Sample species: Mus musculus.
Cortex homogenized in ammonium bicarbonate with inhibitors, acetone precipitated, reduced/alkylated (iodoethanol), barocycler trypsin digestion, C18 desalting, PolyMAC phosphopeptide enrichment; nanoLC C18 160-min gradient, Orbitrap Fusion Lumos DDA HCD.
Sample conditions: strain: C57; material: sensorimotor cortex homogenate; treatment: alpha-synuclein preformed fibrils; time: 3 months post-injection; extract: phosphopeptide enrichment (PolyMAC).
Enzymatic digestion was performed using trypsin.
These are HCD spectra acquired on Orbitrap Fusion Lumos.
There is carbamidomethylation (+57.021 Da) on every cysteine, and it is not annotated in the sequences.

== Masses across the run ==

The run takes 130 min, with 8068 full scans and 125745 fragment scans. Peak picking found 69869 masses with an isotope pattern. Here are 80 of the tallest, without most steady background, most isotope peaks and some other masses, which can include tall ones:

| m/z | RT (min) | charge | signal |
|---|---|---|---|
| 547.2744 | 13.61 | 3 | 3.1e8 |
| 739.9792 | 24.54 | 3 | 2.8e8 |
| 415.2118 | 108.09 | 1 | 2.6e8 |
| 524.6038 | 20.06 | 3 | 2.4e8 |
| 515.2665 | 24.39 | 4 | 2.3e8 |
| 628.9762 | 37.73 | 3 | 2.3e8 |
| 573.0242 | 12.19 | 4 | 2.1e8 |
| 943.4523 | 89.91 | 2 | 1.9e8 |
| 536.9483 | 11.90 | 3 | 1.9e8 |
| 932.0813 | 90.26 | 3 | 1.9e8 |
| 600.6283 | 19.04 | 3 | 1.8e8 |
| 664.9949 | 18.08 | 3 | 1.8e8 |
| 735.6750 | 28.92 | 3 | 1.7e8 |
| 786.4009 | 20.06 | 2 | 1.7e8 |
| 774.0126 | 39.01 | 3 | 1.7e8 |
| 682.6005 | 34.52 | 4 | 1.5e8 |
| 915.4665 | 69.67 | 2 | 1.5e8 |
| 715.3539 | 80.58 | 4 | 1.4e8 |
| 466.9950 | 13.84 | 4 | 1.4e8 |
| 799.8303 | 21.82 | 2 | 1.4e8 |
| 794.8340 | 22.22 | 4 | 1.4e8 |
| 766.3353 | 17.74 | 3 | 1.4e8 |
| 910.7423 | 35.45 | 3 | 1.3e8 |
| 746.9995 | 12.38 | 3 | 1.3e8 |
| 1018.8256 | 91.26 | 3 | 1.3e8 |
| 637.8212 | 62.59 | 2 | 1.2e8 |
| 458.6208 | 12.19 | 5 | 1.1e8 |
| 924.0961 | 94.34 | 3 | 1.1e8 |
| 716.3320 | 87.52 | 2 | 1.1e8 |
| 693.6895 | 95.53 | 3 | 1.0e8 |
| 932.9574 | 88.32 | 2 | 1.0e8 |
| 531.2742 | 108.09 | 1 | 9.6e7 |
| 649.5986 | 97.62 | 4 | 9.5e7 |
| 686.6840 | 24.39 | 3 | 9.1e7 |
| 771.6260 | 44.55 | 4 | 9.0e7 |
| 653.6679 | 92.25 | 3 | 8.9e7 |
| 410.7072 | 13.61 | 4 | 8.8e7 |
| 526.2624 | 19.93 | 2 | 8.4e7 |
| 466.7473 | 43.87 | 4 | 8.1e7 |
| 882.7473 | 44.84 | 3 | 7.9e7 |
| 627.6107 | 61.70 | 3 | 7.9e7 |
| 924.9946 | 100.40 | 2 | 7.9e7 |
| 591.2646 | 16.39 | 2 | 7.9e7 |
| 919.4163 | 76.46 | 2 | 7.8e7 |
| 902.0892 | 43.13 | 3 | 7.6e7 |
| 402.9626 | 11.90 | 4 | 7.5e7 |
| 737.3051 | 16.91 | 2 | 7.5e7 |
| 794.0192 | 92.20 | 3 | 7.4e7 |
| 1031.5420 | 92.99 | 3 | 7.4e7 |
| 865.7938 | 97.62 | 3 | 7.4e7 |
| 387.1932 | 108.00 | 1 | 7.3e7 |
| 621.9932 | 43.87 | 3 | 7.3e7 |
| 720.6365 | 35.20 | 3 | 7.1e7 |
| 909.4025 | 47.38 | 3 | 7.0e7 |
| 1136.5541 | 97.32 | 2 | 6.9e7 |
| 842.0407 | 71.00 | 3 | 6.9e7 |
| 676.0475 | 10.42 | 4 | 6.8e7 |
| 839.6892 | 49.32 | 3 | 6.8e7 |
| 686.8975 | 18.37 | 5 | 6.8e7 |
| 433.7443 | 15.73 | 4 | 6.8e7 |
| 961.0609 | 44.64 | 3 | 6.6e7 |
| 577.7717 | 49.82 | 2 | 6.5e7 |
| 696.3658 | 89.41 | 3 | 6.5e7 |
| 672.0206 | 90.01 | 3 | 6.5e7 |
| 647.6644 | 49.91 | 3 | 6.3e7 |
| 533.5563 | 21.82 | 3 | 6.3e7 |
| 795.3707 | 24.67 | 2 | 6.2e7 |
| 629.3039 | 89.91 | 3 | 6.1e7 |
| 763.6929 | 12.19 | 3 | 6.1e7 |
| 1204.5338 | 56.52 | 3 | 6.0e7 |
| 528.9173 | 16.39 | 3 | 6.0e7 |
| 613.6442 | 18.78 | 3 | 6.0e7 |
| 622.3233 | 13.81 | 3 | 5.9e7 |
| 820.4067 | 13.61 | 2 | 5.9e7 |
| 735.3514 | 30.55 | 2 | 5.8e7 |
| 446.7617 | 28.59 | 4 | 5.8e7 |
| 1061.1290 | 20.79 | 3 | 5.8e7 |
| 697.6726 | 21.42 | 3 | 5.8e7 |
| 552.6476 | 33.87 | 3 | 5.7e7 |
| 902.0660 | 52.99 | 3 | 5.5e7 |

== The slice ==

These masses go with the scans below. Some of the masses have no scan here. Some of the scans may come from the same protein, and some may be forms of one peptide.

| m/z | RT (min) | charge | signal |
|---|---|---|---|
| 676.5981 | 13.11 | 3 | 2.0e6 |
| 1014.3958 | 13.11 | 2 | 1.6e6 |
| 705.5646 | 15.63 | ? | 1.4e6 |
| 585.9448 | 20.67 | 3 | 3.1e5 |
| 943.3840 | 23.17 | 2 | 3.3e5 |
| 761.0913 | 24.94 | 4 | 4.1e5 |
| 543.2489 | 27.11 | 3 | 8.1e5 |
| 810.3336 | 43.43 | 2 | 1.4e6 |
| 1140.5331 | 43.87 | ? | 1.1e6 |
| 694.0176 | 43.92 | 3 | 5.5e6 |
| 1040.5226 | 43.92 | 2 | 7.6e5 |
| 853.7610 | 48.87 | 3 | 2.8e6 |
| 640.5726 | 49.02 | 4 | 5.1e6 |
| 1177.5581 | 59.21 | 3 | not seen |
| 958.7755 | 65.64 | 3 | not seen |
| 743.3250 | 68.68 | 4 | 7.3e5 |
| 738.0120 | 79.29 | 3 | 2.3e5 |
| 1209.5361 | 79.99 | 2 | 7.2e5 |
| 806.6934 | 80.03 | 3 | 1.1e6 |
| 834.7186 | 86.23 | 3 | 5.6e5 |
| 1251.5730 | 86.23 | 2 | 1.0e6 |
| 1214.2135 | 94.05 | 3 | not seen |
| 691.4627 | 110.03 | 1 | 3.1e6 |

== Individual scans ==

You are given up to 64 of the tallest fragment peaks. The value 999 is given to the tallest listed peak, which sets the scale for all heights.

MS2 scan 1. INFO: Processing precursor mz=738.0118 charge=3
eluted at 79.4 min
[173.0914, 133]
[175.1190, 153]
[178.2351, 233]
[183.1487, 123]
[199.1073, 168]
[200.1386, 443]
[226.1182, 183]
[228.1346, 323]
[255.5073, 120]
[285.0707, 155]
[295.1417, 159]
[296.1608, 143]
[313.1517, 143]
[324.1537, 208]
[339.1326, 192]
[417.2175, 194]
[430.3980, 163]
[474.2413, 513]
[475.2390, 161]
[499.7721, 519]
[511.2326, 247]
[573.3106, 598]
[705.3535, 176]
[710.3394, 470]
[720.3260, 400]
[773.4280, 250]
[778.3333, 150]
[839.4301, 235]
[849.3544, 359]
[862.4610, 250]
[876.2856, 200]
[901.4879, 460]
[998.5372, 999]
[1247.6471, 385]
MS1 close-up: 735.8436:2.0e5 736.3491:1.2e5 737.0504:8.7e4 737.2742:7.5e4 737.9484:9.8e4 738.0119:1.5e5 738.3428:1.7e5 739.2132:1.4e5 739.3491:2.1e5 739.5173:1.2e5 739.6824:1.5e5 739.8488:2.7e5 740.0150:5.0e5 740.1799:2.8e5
Call: [-17.0265]-QSGT[+79.9663]PPGMGAPGIPGASIVGGAGGR (70%); alternatively [-17.0265]-QS[+79.9663]GTPPGMGAPGIPGASIVGGAGGR (20%)
Ion assignments for the first candidate: 175.1190 is y1 | 226.1182 is GAP internal | 313.1517 is PGAS internal | 339.1326 is b4-H3PO4 | 417.2175 is y5 | 474.2413 is y6 | 499.7721 is y12²⁺ | 511.2326 is PPGMGA internal | 573.3106 is y7 | 705.3535 is precursor-H3PO4³⁺ | 773.4280 is y9 | 849.3544 is b10-H3PO4 | 901.4879 is y11 | 998.5372 is y12

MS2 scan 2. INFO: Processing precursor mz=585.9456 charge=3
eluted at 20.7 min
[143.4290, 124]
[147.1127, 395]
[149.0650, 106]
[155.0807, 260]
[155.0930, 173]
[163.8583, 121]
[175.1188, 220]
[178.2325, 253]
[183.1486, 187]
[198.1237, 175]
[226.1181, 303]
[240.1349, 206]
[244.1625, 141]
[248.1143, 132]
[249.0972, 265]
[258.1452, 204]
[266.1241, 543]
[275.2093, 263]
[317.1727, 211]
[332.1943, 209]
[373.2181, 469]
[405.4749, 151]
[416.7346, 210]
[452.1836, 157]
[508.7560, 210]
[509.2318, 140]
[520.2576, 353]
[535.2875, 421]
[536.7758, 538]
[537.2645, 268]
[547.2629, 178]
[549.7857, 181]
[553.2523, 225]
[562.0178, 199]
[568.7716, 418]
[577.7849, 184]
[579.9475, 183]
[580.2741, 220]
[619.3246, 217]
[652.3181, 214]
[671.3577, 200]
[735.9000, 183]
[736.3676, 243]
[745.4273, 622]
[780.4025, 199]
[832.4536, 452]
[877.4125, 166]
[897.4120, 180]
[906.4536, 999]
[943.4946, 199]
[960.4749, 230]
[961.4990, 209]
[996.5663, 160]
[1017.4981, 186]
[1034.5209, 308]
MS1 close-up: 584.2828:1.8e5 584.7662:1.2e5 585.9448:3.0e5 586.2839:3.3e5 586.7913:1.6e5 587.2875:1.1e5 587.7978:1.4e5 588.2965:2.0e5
Call: EVKSS[+79.9663]PSESPLMEKK (55%); alternatively EVKS[+79.9663]SPSESPLMEKK (20%); alternatively EVKSSPS[+79.9663]ESPLMEKK (15%)
Ion assignments for the first candidate: 147.1127 is y1 | 275.2093 is y2 | 373.2181 is y6²⁺ | 416.7346 is y7²⁺ | 535.2875 is y4 | 579.9475 is precursor-H2O³⁺ | 580.2741 is precursor-NH3³⁺ | 745.4273 is y6 | 832.4536 is y7 | 943.4946 is y8-H2O | 961.4990 is y8

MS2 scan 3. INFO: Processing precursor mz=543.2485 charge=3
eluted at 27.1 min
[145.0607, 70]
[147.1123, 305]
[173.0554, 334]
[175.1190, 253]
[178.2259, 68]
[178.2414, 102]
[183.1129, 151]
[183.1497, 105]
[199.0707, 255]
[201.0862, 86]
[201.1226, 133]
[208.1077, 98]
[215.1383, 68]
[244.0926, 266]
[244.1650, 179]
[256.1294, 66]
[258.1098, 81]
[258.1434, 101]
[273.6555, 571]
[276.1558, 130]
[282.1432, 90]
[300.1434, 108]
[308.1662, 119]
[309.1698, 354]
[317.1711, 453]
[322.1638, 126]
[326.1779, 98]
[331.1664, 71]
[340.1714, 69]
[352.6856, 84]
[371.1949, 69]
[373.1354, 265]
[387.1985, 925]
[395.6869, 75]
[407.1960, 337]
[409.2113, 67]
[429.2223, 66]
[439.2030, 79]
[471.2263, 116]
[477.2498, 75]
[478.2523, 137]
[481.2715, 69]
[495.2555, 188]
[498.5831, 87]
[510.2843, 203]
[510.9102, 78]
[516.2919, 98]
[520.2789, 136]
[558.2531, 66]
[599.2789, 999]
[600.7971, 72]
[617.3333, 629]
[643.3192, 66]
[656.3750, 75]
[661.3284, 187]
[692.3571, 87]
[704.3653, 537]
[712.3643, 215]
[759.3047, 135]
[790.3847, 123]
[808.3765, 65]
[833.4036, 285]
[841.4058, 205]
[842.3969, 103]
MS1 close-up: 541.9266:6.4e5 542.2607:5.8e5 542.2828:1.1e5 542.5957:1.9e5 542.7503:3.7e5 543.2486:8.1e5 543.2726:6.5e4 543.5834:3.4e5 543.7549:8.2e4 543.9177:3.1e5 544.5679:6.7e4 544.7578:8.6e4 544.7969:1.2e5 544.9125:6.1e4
Call: EVKSS[+79.9663]PSESPLMEK (70%); alternatively EVKS[+79.9663]SPSESPLMEK (20%); alternatively EVKSSPS[+79.9663]ESPLMEK (5%)
Ion assignments for the first candidate: 147.1123 is y1 | 201.1226 is a2 | 258.1434 is y2-H2O | 276.1558 is y2 | 309.1698 is y5²⁺ | 352.6856 is y6²⁺ | 407.1960 is y3 | 471.2263 is PLME internal | 520.2789 is y4 | 617.3333 is y5 | 704.3653 is y6 | 833.4036 is y7
Looks chimeric with: DGAELPDPDR [z=2] - 173.0554 is b2 | 175.1190 is y1 | 244.0926 is b3 | 373.1354 is b4 | 387.1985 is y3 | 599.2789 is y5 | 712.3643 is y6 | 841.4058 is y7

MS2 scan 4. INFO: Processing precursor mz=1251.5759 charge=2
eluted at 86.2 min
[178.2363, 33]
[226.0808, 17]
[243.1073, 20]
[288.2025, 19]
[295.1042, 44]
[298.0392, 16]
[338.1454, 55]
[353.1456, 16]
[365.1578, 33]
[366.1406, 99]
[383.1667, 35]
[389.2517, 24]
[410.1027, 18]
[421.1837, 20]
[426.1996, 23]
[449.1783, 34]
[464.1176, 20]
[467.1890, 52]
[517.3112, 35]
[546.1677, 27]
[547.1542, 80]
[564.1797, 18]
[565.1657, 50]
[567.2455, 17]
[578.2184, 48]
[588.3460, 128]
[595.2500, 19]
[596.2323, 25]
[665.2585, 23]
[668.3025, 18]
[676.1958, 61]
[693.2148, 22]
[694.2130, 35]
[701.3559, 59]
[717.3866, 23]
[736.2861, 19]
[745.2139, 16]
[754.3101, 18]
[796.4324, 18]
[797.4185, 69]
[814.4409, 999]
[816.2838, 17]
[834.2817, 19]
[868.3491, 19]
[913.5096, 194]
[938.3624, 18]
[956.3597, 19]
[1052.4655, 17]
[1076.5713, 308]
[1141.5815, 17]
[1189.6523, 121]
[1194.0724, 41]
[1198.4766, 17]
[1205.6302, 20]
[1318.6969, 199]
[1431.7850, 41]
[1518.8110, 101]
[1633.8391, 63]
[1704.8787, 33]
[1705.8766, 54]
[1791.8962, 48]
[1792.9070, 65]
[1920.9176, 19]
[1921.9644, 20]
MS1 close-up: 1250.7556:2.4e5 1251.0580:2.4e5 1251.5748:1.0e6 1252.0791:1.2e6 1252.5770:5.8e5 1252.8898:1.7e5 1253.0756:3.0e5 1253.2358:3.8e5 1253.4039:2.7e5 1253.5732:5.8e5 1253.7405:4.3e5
Call: QNS[+79.9663]ATESADSIEIYVPEAQTRL (99%)
Ion assignments: 226.0808 is b2-NH3 | 243.1073 is b2 | 288.2025 is y2 | 383.1667 is b4-H3PO4 | 389.2517 is y3 | 410.1027 is b3 | 426.1996 is PEAQ internal | 464.1176 is b4-NH3 | 517.3112 is y4 | 564.1797 is b5-H2O | 565.1657 is b5-NH3 | 588.3460 is y5 | 693.2148 is b6-H2O | 694.2130 is b6-NH3 | 717.3866 is y6 | 796.4324 is y7-H2O | 797.4185 is y7-NH3 | 814.4409 is y7 | 913.5096 is y8 | 1076.5713 is y9 | 1189.6523 is y10 | 1318.6969 is y11 | 1431.7850 is y12 | 1518.8110 is y13 | 1633.8391 is y14 | 1704.8787 is y15 | 1705.8766 is y15+i | 1791.8962 is y16 | 1792.9070 is y16+i

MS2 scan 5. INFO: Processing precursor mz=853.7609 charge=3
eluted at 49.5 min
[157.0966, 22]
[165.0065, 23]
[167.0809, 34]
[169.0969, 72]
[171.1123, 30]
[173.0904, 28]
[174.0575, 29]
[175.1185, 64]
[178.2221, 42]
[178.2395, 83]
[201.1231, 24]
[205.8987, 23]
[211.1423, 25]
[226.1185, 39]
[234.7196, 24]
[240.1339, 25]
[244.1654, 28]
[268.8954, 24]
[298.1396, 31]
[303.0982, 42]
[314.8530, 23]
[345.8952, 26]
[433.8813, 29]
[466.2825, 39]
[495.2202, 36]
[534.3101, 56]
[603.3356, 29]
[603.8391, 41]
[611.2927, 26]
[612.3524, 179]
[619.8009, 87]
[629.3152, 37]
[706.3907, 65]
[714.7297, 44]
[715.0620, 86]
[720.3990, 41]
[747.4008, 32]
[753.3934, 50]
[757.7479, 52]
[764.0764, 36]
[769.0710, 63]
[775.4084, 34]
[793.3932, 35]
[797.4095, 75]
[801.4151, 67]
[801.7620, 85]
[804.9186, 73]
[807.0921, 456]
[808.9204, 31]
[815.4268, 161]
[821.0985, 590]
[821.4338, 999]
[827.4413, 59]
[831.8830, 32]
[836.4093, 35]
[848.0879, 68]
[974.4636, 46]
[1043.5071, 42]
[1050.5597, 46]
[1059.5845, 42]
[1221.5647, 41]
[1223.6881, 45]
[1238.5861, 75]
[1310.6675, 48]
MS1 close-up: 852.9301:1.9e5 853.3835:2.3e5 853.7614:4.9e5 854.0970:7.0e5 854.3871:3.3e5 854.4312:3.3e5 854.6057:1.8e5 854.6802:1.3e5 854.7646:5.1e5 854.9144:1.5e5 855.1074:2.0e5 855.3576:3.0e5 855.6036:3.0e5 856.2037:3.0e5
Call: [+42.0106]-MEPALGSERRS[+79.9663]PPGPGVPRPPPR (55%)
Ion assignments: 174.0575 is b1 | 175.1185 is y1 | 298.1396 is EPA internal | 303.0982 is b2 | 466.2825 is y4 | 603.8391 is y12-NH3²⁺ | 612.3524 is y12²⁺ | 619.8009 is b11-H3PO4²⁺ | 821.0985 is precursor-H3PO4³⁺ | 821.4338 is precursor-H3PO4³⁺+i | 848.0879 is precursor-NH3³⁺ | 1223.6881 is y12 | 1238.5861 is b11-H3PO4

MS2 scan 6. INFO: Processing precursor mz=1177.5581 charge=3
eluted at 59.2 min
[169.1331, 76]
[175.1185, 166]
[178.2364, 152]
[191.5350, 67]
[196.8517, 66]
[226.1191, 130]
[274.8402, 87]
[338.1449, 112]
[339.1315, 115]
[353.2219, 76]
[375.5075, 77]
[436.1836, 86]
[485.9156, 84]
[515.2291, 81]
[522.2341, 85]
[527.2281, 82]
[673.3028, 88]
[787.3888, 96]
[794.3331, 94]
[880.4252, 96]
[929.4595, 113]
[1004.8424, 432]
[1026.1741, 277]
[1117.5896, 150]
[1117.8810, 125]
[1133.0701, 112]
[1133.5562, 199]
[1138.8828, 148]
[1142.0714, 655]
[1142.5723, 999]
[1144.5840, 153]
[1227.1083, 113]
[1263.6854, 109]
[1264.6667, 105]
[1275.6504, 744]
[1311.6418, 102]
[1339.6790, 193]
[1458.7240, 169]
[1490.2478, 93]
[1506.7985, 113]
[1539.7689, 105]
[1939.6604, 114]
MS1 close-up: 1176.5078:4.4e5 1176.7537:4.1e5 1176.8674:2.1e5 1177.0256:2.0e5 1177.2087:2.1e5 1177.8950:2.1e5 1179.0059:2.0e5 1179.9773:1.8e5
Call: QSGT[+79.9663]PPGM[+15.9949]GAPGIPGASIVGGAGGREPSTTSGGGQLNR isolated at M+1 (45%); alternatively QS[+79.9663]GTPPGM[+15.9949]GAPGIPGASIVGGAGGREPSTTSGGGQLNR isolated at M+1 (10%)
Ion assignments for the first candidate: 175.1185 is y1 | 226.1191 is GAP internal | 527.2281 is PPGM[+15.9949]GA internal | 787.3888 is y16²⁺ | 929.4595 is y20²⁺ | 1133.0701 is y25-H2O²⁺ | 1133.5562 is y25-NH3²⁺ | 1142.0714 is y25²⁺ | 1142.5723 is y25²⁺+i | 1275.6504 is y28²⁺ | 1339.6790 is y30²⁺ | 1490.2478 is y33²⁺

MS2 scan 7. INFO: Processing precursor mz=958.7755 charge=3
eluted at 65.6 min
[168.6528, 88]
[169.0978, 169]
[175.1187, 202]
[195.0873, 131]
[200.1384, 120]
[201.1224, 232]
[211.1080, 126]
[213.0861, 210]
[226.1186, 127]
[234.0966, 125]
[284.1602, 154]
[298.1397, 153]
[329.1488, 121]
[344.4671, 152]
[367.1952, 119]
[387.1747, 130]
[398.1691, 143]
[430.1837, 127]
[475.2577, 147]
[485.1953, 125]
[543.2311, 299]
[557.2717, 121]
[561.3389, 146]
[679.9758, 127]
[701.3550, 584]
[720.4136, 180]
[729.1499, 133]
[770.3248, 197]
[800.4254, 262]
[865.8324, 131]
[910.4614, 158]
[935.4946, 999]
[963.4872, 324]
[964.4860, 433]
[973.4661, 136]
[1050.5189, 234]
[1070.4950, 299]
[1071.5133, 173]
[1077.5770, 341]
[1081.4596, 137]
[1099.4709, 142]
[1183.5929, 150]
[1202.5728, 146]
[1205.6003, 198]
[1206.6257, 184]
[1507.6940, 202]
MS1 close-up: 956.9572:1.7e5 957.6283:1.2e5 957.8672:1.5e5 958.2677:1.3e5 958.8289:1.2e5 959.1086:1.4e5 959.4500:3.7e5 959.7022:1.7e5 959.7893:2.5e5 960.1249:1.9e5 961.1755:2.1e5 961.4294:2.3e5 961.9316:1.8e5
Call: AASVRQNSATESADS[+79.9663]IEIYVPEAQTR isolated at M+1 (40%); alternatively AASVRQN[+0.9840]SATESADS[+79.9663]IEIYVPEAQTR (15%); alternatively AAS[+79.9663]VRQNSATESADSIEIYVPEAQTR isolated at M+1 (10%); alternatively AASVRQNS[+79.9663]ATESADSIEIYVPEAQTR isolated at M+1 (5%)
Ion assignments for the first candidate: 175.1187 is y1 | 475.2577 is y4 | 701.3550 is y6 | 800.4254 is y7 | 963.4872 is y8 | 964.4860 is y8+i | 1202.5728 is b12

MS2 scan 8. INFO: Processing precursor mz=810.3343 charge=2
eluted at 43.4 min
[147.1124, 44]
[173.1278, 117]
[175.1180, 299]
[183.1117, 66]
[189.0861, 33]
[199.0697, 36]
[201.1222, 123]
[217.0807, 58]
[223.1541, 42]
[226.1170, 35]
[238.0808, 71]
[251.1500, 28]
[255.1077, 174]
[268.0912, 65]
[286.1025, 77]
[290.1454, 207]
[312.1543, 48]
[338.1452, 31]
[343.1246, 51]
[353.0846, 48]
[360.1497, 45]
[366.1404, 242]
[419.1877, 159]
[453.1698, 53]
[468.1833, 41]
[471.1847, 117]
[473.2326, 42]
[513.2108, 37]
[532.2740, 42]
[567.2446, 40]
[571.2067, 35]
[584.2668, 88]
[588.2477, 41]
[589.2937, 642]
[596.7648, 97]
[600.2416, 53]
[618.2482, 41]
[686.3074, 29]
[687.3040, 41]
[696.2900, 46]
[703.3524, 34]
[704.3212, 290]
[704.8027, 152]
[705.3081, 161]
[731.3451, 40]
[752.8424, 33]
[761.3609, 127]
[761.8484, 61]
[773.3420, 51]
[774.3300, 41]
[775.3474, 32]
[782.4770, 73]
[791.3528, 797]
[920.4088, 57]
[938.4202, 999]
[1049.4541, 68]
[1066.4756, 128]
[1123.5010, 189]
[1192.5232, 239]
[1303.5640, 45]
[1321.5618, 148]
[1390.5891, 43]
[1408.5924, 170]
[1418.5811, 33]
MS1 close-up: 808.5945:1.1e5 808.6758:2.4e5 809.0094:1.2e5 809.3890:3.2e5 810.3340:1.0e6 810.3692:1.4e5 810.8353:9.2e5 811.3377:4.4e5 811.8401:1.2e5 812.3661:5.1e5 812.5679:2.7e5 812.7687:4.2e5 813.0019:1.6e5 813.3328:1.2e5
Call: ISES[+79.9663]GQFSDGLEDR (99%)
Ion assignments: 173.1278 is a2 | 175.1180 is y1 | 183.1117 is b2-H2O | 189.0861 is SE-CO internal | 199.0697 is SE-H2O internal | 201.1222 is b2 | 217.0807 is SE internal | 290.1454 is y2 | 312.1543 is b3-H2O | 353.0846 is S[+79.9663]GQ internal | 419.1877 is y3 | 532.2740 is y4 | 584.2668 is b6-H3PO4 | 589.2937 is y5 | 596.7648 is y11-H3PO4²⁺ | 686.3074 is y6-H2O | 704.3212 is y6 | 704.8027 is y13-H3PO4²⁺ | 705.3081 is y13-H3PO4²⁺+i | 773.3420 is y7-H2O | 774.3300 is y7-NH3 | 791.3528 is y7 | 920.4088 is y8-H2O | 938.4202 is y8 | 1049.4541 is y9-NH3 | 1066.4756 is y9 | 1123.5010 is y10 | 1192.5232 is y11-H3PO4 | 1321.5618 is y12-H3PO4 | 1408.5924 is y13-H3PO4

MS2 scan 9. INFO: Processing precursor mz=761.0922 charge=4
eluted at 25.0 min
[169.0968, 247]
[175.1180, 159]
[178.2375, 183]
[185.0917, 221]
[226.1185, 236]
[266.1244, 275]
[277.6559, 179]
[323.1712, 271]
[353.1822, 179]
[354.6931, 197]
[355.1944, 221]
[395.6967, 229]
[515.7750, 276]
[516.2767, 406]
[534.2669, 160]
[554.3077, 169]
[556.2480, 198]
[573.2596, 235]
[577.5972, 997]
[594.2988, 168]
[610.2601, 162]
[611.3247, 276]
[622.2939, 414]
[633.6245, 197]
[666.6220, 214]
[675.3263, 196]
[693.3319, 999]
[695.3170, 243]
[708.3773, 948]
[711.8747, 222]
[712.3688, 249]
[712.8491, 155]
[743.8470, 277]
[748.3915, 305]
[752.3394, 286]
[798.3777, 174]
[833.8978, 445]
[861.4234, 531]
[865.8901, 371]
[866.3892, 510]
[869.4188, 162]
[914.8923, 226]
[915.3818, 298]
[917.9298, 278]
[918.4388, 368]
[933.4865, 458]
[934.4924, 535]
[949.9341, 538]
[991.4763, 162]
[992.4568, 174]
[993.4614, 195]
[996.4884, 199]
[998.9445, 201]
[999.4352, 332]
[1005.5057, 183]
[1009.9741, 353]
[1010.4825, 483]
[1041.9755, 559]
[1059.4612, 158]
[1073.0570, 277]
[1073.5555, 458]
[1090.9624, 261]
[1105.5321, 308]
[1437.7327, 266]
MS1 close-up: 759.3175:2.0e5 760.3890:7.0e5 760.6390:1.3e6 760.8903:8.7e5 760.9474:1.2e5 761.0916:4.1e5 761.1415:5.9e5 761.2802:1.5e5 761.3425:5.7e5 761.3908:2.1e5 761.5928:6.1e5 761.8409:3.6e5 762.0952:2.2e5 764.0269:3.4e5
Call: GHAPSTAAPAPSPAPM[+15.9949]S[+79.9663]SSVQSDEERQPR (25%); alternatively GHAPSTAAPAPSPAPM[+15.9949]SSS[+79.9663]VQSDEERQPR (25%); alternatively GHAPSTAAPAPSPAPM[+15.9949]SS[+79.9663]SVQSDEERQPR (25%); alternatively GHAPSTAAPAPSPAPM[+15.9949]SSSVQS[+79.9663]DEERQPR (15%)
Ion assignments for the first candidate: 175.1180 is y1 | 266.1244 is b3 | 353.1822 is PAPS internal | 395.6967 is b9²⁺ | 594.2988 is a7 | 610.2601 is y15³⁺ | 622.2939 is b7 | 675.3263 is b8-H2O | 693.3319 is b8 | 743.8470 is y13-H3PO4²⁺ | 861.4234 is b10 | 865.8901 is y15-H3PO4²⁺ | 866.3892 is y15-H3PO4²⁺+i | 914.8923 is y15²⁺ | 949.9341 is y17-H3PO4²⁺ | 993.4614 is y18-H3PO4²⁺ | 998.9445 is y17²⁺ | 999.4352 is y8-NH3 | 1041.9755 is y19-H3PO4²⁺ | 1090.9624 is y19²⁺
Looks chimeric with: QTSQQPAGPPAQQRPPPQGGPPQPGPGPQR [z=4] - 554.3077 is y5 | 573.2596 is b5 | 611.3247 is y6 | 708.3773 is y7 | 798.3777 is b8 | 933.4865 is y9

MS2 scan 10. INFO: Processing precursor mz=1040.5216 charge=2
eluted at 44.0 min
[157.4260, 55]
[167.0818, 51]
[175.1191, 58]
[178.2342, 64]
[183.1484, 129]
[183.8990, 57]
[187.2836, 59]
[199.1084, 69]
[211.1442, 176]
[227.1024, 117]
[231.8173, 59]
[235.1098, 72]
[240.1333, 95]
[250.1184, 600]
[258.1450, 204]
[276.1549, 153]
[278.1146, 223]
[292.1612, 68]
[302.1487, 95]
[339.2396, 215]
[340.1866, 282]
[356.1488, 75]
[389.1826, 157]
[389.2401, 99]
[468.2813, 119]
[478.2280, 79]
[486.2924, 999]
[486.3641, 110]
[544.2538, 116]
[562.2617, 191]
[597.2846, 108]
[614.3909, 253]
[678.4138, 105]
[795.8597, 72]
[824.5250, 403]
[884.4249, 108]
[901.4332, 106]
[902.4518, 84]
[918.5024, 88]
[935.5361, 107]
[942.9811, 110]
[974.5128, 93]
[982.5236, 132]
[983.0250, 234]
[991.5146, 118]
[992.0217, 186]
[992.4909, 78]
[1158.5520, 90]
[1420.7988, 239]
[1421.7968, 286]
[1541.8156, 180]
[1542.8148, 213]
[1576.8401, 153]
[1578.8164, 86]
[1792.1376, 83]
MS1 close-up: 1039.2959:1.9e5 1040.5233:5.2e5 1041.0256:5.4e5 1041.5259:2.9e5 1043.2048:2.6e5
Call: NYKSS[+79.9663]PEIQEPIKPLEK (90%); alternatively NYKS[+79.9663]SPEIQEPIKPLEK (10%)
Ion assignments for the first candidate: 183.1484 is PI-CO internal | 199.1084 is PE-CO internal | 211.1442 is PI internal | 227.1024 is PE internal | 250.1184 is a2 | 258.1450 is y2-H2O | 276.1549 is y2 | 278.1146 is b2 | 339.2396 is PIK internal | 340.1866 is PEI internal | 389.1826 is b3-NH3 | 389.2401 is y3 | 468.2813 is y4-H2O | 486.2924 is y4 | 562.2617 is b5-H3PO4 | 597.2846 is PEIQE internal | 614.3909 is y5 | 824.5250 is y7 | 901.4332 is b8-H3PO4 | 974.5128 is y16-H2O²⁺ | 1158.5520 is b10-H3PO4 | 1420.7988 is y12 | 1421.7968 is y12+i | 1576.8401 is y14-H3PO4

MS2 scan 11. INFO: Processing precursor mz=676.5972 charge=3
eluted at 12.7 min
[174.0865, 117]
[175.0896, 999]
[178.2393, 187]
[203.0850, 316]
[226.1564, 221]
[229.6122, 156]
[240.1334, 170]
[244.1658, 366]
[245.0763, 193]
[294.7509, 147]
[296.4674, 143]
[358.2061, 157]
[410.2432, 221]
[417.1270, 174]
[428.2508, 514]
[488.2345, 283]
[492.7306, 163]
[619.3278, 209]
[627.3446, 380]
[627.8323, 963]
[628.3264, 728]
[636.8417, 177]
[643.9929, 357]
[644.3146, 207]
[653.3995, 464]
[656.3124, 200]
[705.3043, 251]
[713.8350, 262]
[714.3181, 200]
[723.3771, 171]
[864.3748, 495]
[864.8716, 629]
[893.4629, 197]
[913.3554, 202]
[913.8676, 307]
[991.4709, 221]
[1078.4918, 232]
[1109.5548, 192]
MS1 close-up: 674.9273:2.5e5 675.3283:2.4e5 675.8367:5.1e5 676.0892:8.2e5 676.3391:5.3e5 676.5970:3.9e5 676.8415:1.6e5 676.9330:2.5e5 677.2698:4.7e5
Call: AMGDEDSDESGGGS[+79.9663]PKPSPK (85%)
Ion assignments: 175.0896 is a2 | 203.0850 is b2 | 226.1564 is y2-H2O | 244.1658 is y2 | 245.0763 is DE internal | 410.2432 is y4-H2O | 417.1270 is GDED internal | 428.2508 is y4 | 653.3995 is y6 | 656.3124 is y14-H3PO4²⁺ | 705.3043 is y14²⁺ | 864.3748 is y18-H3PO4²⁺ | 864.8716 is y18-H3PO4²⁺+i | 913.3554 is y18²⁺ | 991.4709 is y10 | 1078.4918 is y11 | 1109.5548 is y12-H3PO4

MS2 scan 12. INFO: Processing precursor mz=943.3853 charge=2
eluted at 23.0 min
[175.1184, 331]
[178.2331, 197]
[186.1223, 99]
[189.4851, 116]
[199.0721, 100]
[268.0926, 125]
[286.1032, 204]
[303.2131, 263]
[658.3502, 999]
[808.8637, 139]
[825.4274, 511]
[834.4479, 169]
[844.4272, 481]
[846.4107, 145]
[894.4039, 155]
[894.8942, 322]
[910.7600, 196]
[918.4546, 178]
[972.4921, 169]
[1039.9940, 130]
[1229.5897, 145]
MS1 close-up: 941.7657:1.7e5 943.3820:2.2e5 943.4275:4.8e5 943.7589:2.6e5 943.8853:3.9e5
Call: TAS[+79.9663]DSDEQQWPEEKR (40%); alternatively TASDS[+79.9663]DEQQWPEEKR (25%); alternatively T[+79.9663]ASDSDEQQWPEEKR (25%)
Ion assignments for the first candidate: 175.1184 is y1 | 303.2131 is y2 | 658.3502 is y5 | 844.4272 is y6 | 972.4921 is y7 | 1229.5897 is y9

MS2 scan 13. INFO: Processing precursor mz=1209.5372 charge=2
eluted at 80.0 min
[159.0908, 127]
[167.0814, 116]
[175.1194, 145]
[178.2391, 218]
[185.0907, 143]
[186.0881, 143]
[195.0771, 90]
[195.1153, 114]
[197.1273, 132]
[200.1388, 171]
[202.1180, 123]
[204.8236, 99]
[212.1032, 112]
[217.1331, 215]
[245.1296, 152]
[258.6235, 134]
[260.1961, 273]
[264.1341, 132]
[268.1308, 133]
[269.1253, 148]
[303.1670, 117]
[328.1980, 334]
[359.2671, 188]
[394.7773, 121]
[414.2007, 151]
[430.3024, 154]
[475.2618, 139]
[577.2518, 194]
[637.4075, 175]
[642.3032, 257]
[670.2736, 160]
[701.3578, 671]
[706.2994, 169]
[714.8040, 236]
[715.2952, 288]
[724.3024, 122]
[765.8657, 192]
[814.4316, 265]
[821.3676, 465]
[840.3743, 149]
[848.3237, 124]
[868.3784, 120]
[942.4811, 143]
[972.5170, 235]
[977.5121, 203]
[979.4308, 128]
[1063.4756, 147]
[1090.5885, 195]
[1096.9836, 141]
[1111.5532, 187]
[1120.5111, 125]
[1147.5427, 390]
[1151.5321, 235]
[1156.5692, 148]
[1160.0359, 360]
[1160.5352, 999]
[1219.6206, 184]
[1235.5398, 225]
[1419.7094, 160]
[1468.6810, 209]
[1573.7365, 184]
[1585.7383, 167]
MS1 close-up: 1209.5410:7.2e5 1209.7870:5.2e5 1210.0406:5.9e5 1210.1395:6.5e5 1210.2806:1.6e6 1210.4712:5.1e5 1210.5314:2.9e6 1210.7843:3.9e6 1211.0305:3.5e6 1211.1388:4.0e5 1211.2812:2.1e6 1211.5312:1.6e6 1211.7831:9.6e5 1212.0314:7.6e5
Call: AKQPVIGDQNS[+79.9663]DS[+79.9663]DEMLAVLK (90%)
Ion assignments: 200.1388 is b2 | 260.1961 is y2 | 328.1980 is b3 | 359.2671 is y3 | 430.3024 is y4 | 637.4075 is b6 | 1160.5352 is precursor-H3PO4²⁺

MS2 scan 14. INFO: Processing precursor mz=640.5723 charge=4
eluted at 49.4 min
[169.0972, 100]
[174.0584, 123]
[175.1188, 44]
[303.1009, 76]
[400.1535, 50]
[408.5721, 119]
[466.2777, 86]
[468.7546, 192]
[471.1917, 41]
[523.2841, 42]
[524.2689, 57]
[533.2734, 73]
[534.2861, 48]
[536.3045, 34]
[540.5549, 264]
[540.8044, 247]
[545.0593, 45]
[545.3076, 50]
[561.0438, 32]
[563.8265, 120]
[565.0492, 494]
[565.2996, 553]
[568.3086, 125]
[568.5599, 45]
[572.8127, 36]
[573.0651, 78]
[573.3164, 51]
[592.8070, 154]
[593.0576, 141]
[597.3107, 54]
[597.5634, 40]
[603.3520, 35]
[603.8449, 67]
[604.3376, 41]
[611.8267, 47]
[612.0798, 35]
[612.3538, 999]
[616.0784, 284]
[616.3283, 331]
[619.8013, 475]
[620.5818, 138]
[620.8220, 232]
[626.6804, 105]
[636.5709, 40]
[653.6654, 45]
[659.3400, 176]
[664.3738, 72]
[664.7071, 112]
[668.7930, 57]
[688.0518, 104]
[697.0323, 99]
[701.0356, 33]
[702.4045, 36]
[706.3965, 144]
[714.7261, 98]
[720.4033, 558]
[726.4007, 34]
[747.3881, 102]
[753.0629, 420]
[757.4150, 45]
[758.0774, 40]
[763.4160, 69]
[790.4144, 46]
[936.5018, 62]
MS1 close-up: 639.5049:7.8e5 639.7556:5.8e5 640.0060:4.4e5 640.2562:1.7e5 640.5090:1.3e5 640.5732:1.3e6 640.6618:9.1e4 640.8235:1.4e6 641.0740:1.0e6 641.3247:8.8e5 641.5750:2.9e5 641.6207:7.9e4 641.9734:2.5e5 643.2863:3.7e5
Call: [+42.0106]-MEPALGSERRS[+79.9663]PPGPGVPRPPPR (85%); alternatively [+42.0106]-MEPALGS[+79.9663]ERRSPPGPGVPRPPPR (5%)
Ion assignments for the first candidate: 174.0584 is b1 | 175.1188 is y1 | 303.1009 is b2 | 400.1535 is b3 | 408.5721 is y12³⁺ | 466.2777 is y4 | 471.1917 is b4 | 563.8265 is y11²⁺ | 565.0492 is y21⁴⁺ | 565.2996 is y21⁴⁺+i | 568.3086 is y15³⁺ | 597.3107 is y22⁴⁺ | 597.5634 is y22⁴⁺+i | 603.8449 is y12-NH3²⁺ | 612.3538 is y12²⁺ | 616.0784 is precursor-H3PO4⁴⁺ | 616.3283 is precursor-H3PO4⁴⁺+i | 619.8013 is b11-H3PO4²⁺ | 659.3400 is y18³⁺ | 668.7930 is b11²⁺ | 697.0323 is y19³⁺ | 702.4045 is y6-NH3 | 753.0629 is y21³⁺

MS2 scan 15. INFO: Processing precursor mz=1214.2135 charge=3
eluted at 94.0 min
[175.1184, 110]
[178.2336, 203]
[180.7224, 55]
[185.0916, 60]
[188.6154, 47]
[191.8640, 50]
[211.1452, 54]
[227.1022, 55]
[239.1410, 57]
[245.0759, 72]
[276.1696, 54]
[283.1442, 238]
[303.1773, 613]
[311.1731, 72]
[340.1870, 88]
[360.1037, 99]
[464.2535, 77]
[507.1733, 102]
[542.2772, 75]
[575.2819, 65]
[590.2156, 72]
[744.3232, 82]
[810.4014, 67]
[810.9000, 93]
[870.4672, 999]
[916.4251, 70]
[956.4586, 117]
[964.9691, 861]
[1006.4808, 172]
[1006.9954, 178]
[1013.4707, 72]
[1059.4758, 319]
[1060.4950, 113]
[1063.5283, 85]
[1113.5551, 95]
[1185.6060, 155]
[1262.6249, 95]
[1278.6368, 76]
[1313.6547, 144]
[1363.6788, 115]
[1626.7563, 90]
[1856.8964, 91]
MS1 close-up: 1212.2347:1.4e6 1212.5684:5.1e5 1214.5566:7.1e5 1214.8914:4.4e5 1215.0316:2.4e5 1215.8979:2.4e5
Call: YFDDEFTAQSITIT[+79.9663]PPDRYDSLDPLELDQR (85%)
Ion assignments: 175.1184 is y1 | 211.1452 is PL internal | 245.0759 is DE internal | 283.1442 is a2 | 303.1773 is y2 | 340.1870 is PLE internal | 360.1037 is DDE internal | 507.1733 is FDDE internal | 810.4014 is y13²⁺ | 810.9000 is y13²⁺+i | 870.4672 is y7 | 956.4586 is y16-NH3²⁺ | 964.9691 is y16²⁺ | 1006.4808 is y17-H3PO4²⁺ | 1113.5551 is y19-H3PO4²⁺ | 1185.6060 is y10 | 1363.6788 is y24-H3PO4²⁺

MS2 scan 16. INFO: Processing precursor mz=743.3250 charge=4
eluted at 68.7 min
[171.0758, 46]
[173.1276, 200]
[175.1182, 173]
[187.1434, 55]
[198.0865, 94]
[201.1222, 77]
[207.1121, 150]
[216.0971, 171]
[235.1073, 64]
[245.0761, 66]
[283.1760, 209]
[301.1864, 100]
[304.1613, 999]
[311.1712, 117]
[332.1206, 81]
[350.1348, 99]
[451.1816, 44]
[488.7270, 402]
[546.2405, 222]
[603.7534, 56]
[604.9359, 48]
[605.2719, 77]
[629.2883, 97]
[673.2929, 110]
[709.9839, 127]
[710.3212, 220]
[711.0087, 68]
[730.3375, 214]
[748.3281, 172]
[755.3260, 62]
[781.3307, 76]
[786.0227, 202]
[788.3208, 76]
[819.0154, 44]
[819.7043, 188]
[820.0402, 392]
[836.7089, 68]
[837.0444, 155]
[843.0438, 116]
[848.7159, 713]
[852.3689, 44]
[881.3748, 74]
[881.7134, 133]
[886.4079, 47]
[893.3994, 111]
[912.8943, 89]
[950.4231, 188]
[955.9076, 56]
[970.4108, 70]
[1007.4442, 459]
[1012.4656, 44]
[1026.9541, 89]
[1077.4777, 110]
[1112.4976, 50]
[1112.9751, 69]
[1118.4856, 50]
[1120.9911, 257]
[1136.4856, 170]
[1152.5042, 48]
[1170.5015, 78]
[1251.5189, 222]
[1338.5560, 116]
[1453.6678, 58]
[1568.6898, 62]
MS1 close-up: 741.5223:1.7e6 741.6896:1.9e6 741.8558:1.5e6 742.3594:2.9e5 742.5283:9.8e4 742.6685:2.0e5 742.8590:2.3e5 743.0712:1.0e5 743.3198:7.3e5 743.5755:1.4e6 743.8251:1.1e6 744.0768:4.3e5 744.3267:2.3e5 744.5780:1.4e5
Call: AGSIS[+79.9663]TLDSLDFARYSDDGNRETDER (25%); alternatively AGSISTLDS[+79.9663]LDFARYSDDGNRETDER (20%); alternatively AGSIST[+79.9663]LDSLDFARYSDDGNRETDER (15%); alternatively AGSISTLDSLDFARYS[+79.9663]DDGNRETDER (10%)
Ion assignments for the first candidate: 175.1182 is y1 | 198.0865 is b3-H2O | 216.0971 is b3 | 304.1613 is y2 | 311.1712 is b4-H2O | 488.7270 is y8²⁺ | 546.2405 is y9²⁺ | 603.7534 is y10²⁺ | 710.3212 is b7 | 881.3748 is y22³⁺ | 881.7134 is y22³⁺+i | 1007.4442 is b10-H2O | 1152.5042 is b21-H2O²⁺
Looks chimeric with: FSDEGGYTCFFR [z=2] - 235.1073 is b2 | 350.1348 is b3 | 629.2883 is y4 | 730.3375 is y5 | 893.3994 is y6 | 950.4231 is y7 | 1136.4856 is y9 | 1251.5189 is y10

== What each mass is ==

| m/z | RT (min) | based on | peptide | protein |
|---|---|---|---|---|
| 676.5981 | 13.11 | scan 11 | AMGDEDSDESGGGS[+79.9663]PKPSPK | Dlgap4 |
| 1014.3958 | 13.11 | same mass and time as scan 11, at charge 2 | AMGDEDSDESGGGS[+79.9663]PKPSPK | Dlgap4 |
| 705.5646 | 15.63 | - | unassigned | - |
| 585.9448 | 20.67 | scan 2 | EVKSS[+79.9663]PSESPLMEKK (site uncertain) | Slc20a1 |
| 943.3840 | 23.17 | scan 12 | TAS[+79.9663]DSDEQQWPEEKR (site uncertain) | Pds5b |
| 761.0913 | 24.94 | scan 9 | GHAPSTAAPAPSPAPM[+15.9949]S[+79.9663]SSVQSDEERQPR (site uncertain) | Tmem163 |
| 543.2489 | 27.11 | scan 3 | EVKSS[+79.9663]PSESPLMEK (site uncertain) | Slc20a1 |
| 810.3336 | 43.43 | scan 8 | ISES[+79.9663]GQFSDGLEDR | Tmem163 |
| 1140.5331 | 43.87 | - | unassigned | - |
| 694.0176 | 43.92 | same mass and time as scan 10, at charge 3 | NYKSS[+79.9663]PEIQEPIKPLEK (site uncertain) | Relch |
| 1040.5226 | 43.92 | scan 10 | NYKSS[+79.9663]PEIQEPIKPLEK (site uncertain) | Relch |
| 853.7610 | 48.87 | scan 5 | [+42.0106]-MEPALGSERRS[+79.9663]PPGPGVPRPPPR (uncertain) | Tmem163, if the peptide is right |
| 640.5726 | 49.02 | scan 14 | [+42.0106]-MEPALGSERRS[+79.9663]PPGPGVPRPPPR (site uncertain) | Tmem163 |
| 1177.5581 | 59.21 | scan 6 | QSGT[+79.9663]PPGM[+15.9949]GAPGIPGASIVGGAGGREPSTTSGGGQLNR isolated at M+1 (only a guess) | Relch, if the peptide is right |
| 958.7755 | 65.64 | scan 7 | AASVRQNSATESADS[+79.9663]IEIYVPEAQTR isolated at M+1 (only a guess) | Dlgap4, if the peptide is right |
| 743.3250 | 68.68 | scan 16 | AGSIS[+79.9663]TLDSLDFARYSDDGNRETDER (only a guess) | Relch, if the peptide is right |
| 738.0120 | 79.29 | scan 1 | [-17.0265]-QSGT[+79.9663]PPGMGAPGIPGASIVGGAGGR (site uncertain) | Relch |
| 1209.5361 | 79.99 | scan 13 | AKQPVIGDQNS[+79.9663]DS[+79.9663]DEMLAVLK | Atrx |
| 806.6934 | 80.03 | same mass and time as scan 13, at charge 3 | AKQPVIGDQNS[+79.9663]DS[+79.9663]DEMLAVLK | Atrx |
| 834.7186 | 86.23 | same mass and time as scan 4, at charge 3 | QNS[+79.9663]ATESADSIEIYVPEAQTRL | Dlgap4 |
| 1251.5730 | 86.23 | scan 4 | QNS[+79.9663]ATESADSIEIYVPEAQTRL | Dlgap4 |
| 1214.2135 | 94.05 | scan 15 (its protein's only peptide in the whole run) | YFDDEFTAQSITIT[+79.9663]PPDRYDSLDPLELDQR | Akt2 (rests on one peptide) |
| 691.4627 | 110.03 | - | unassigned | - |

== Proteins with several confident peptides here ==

- Scans 1 and 10: 2 peptides of RAB11-binding protein RELCH (Relch, Q148V7). These scans cover residues 140-164 and 240-256 of its 1216 residues. Scans 6 and 16 may belong here too.
- Scans 2 and 3: 2 peptides of Sodium-dependent phosphate transporter 1 (Slc20a1, Q61609). These scans cover residues 265-279 of its 681 residues.
- Scans 4 and 11: 2 peptides of Disks large-associated protein 4 (Dlgap4, B1AZP2). These scans cover residues 371-390 and 971-992 of its 992 residues. Scan 7 may belong here too.
- Scans 8, 9 and 14: 3 peptides of Transmembrane protein 163 (Tmem163, Q8C996). These scans cover residues 1-66 of its 288 residues. Scan 5 may belong here too.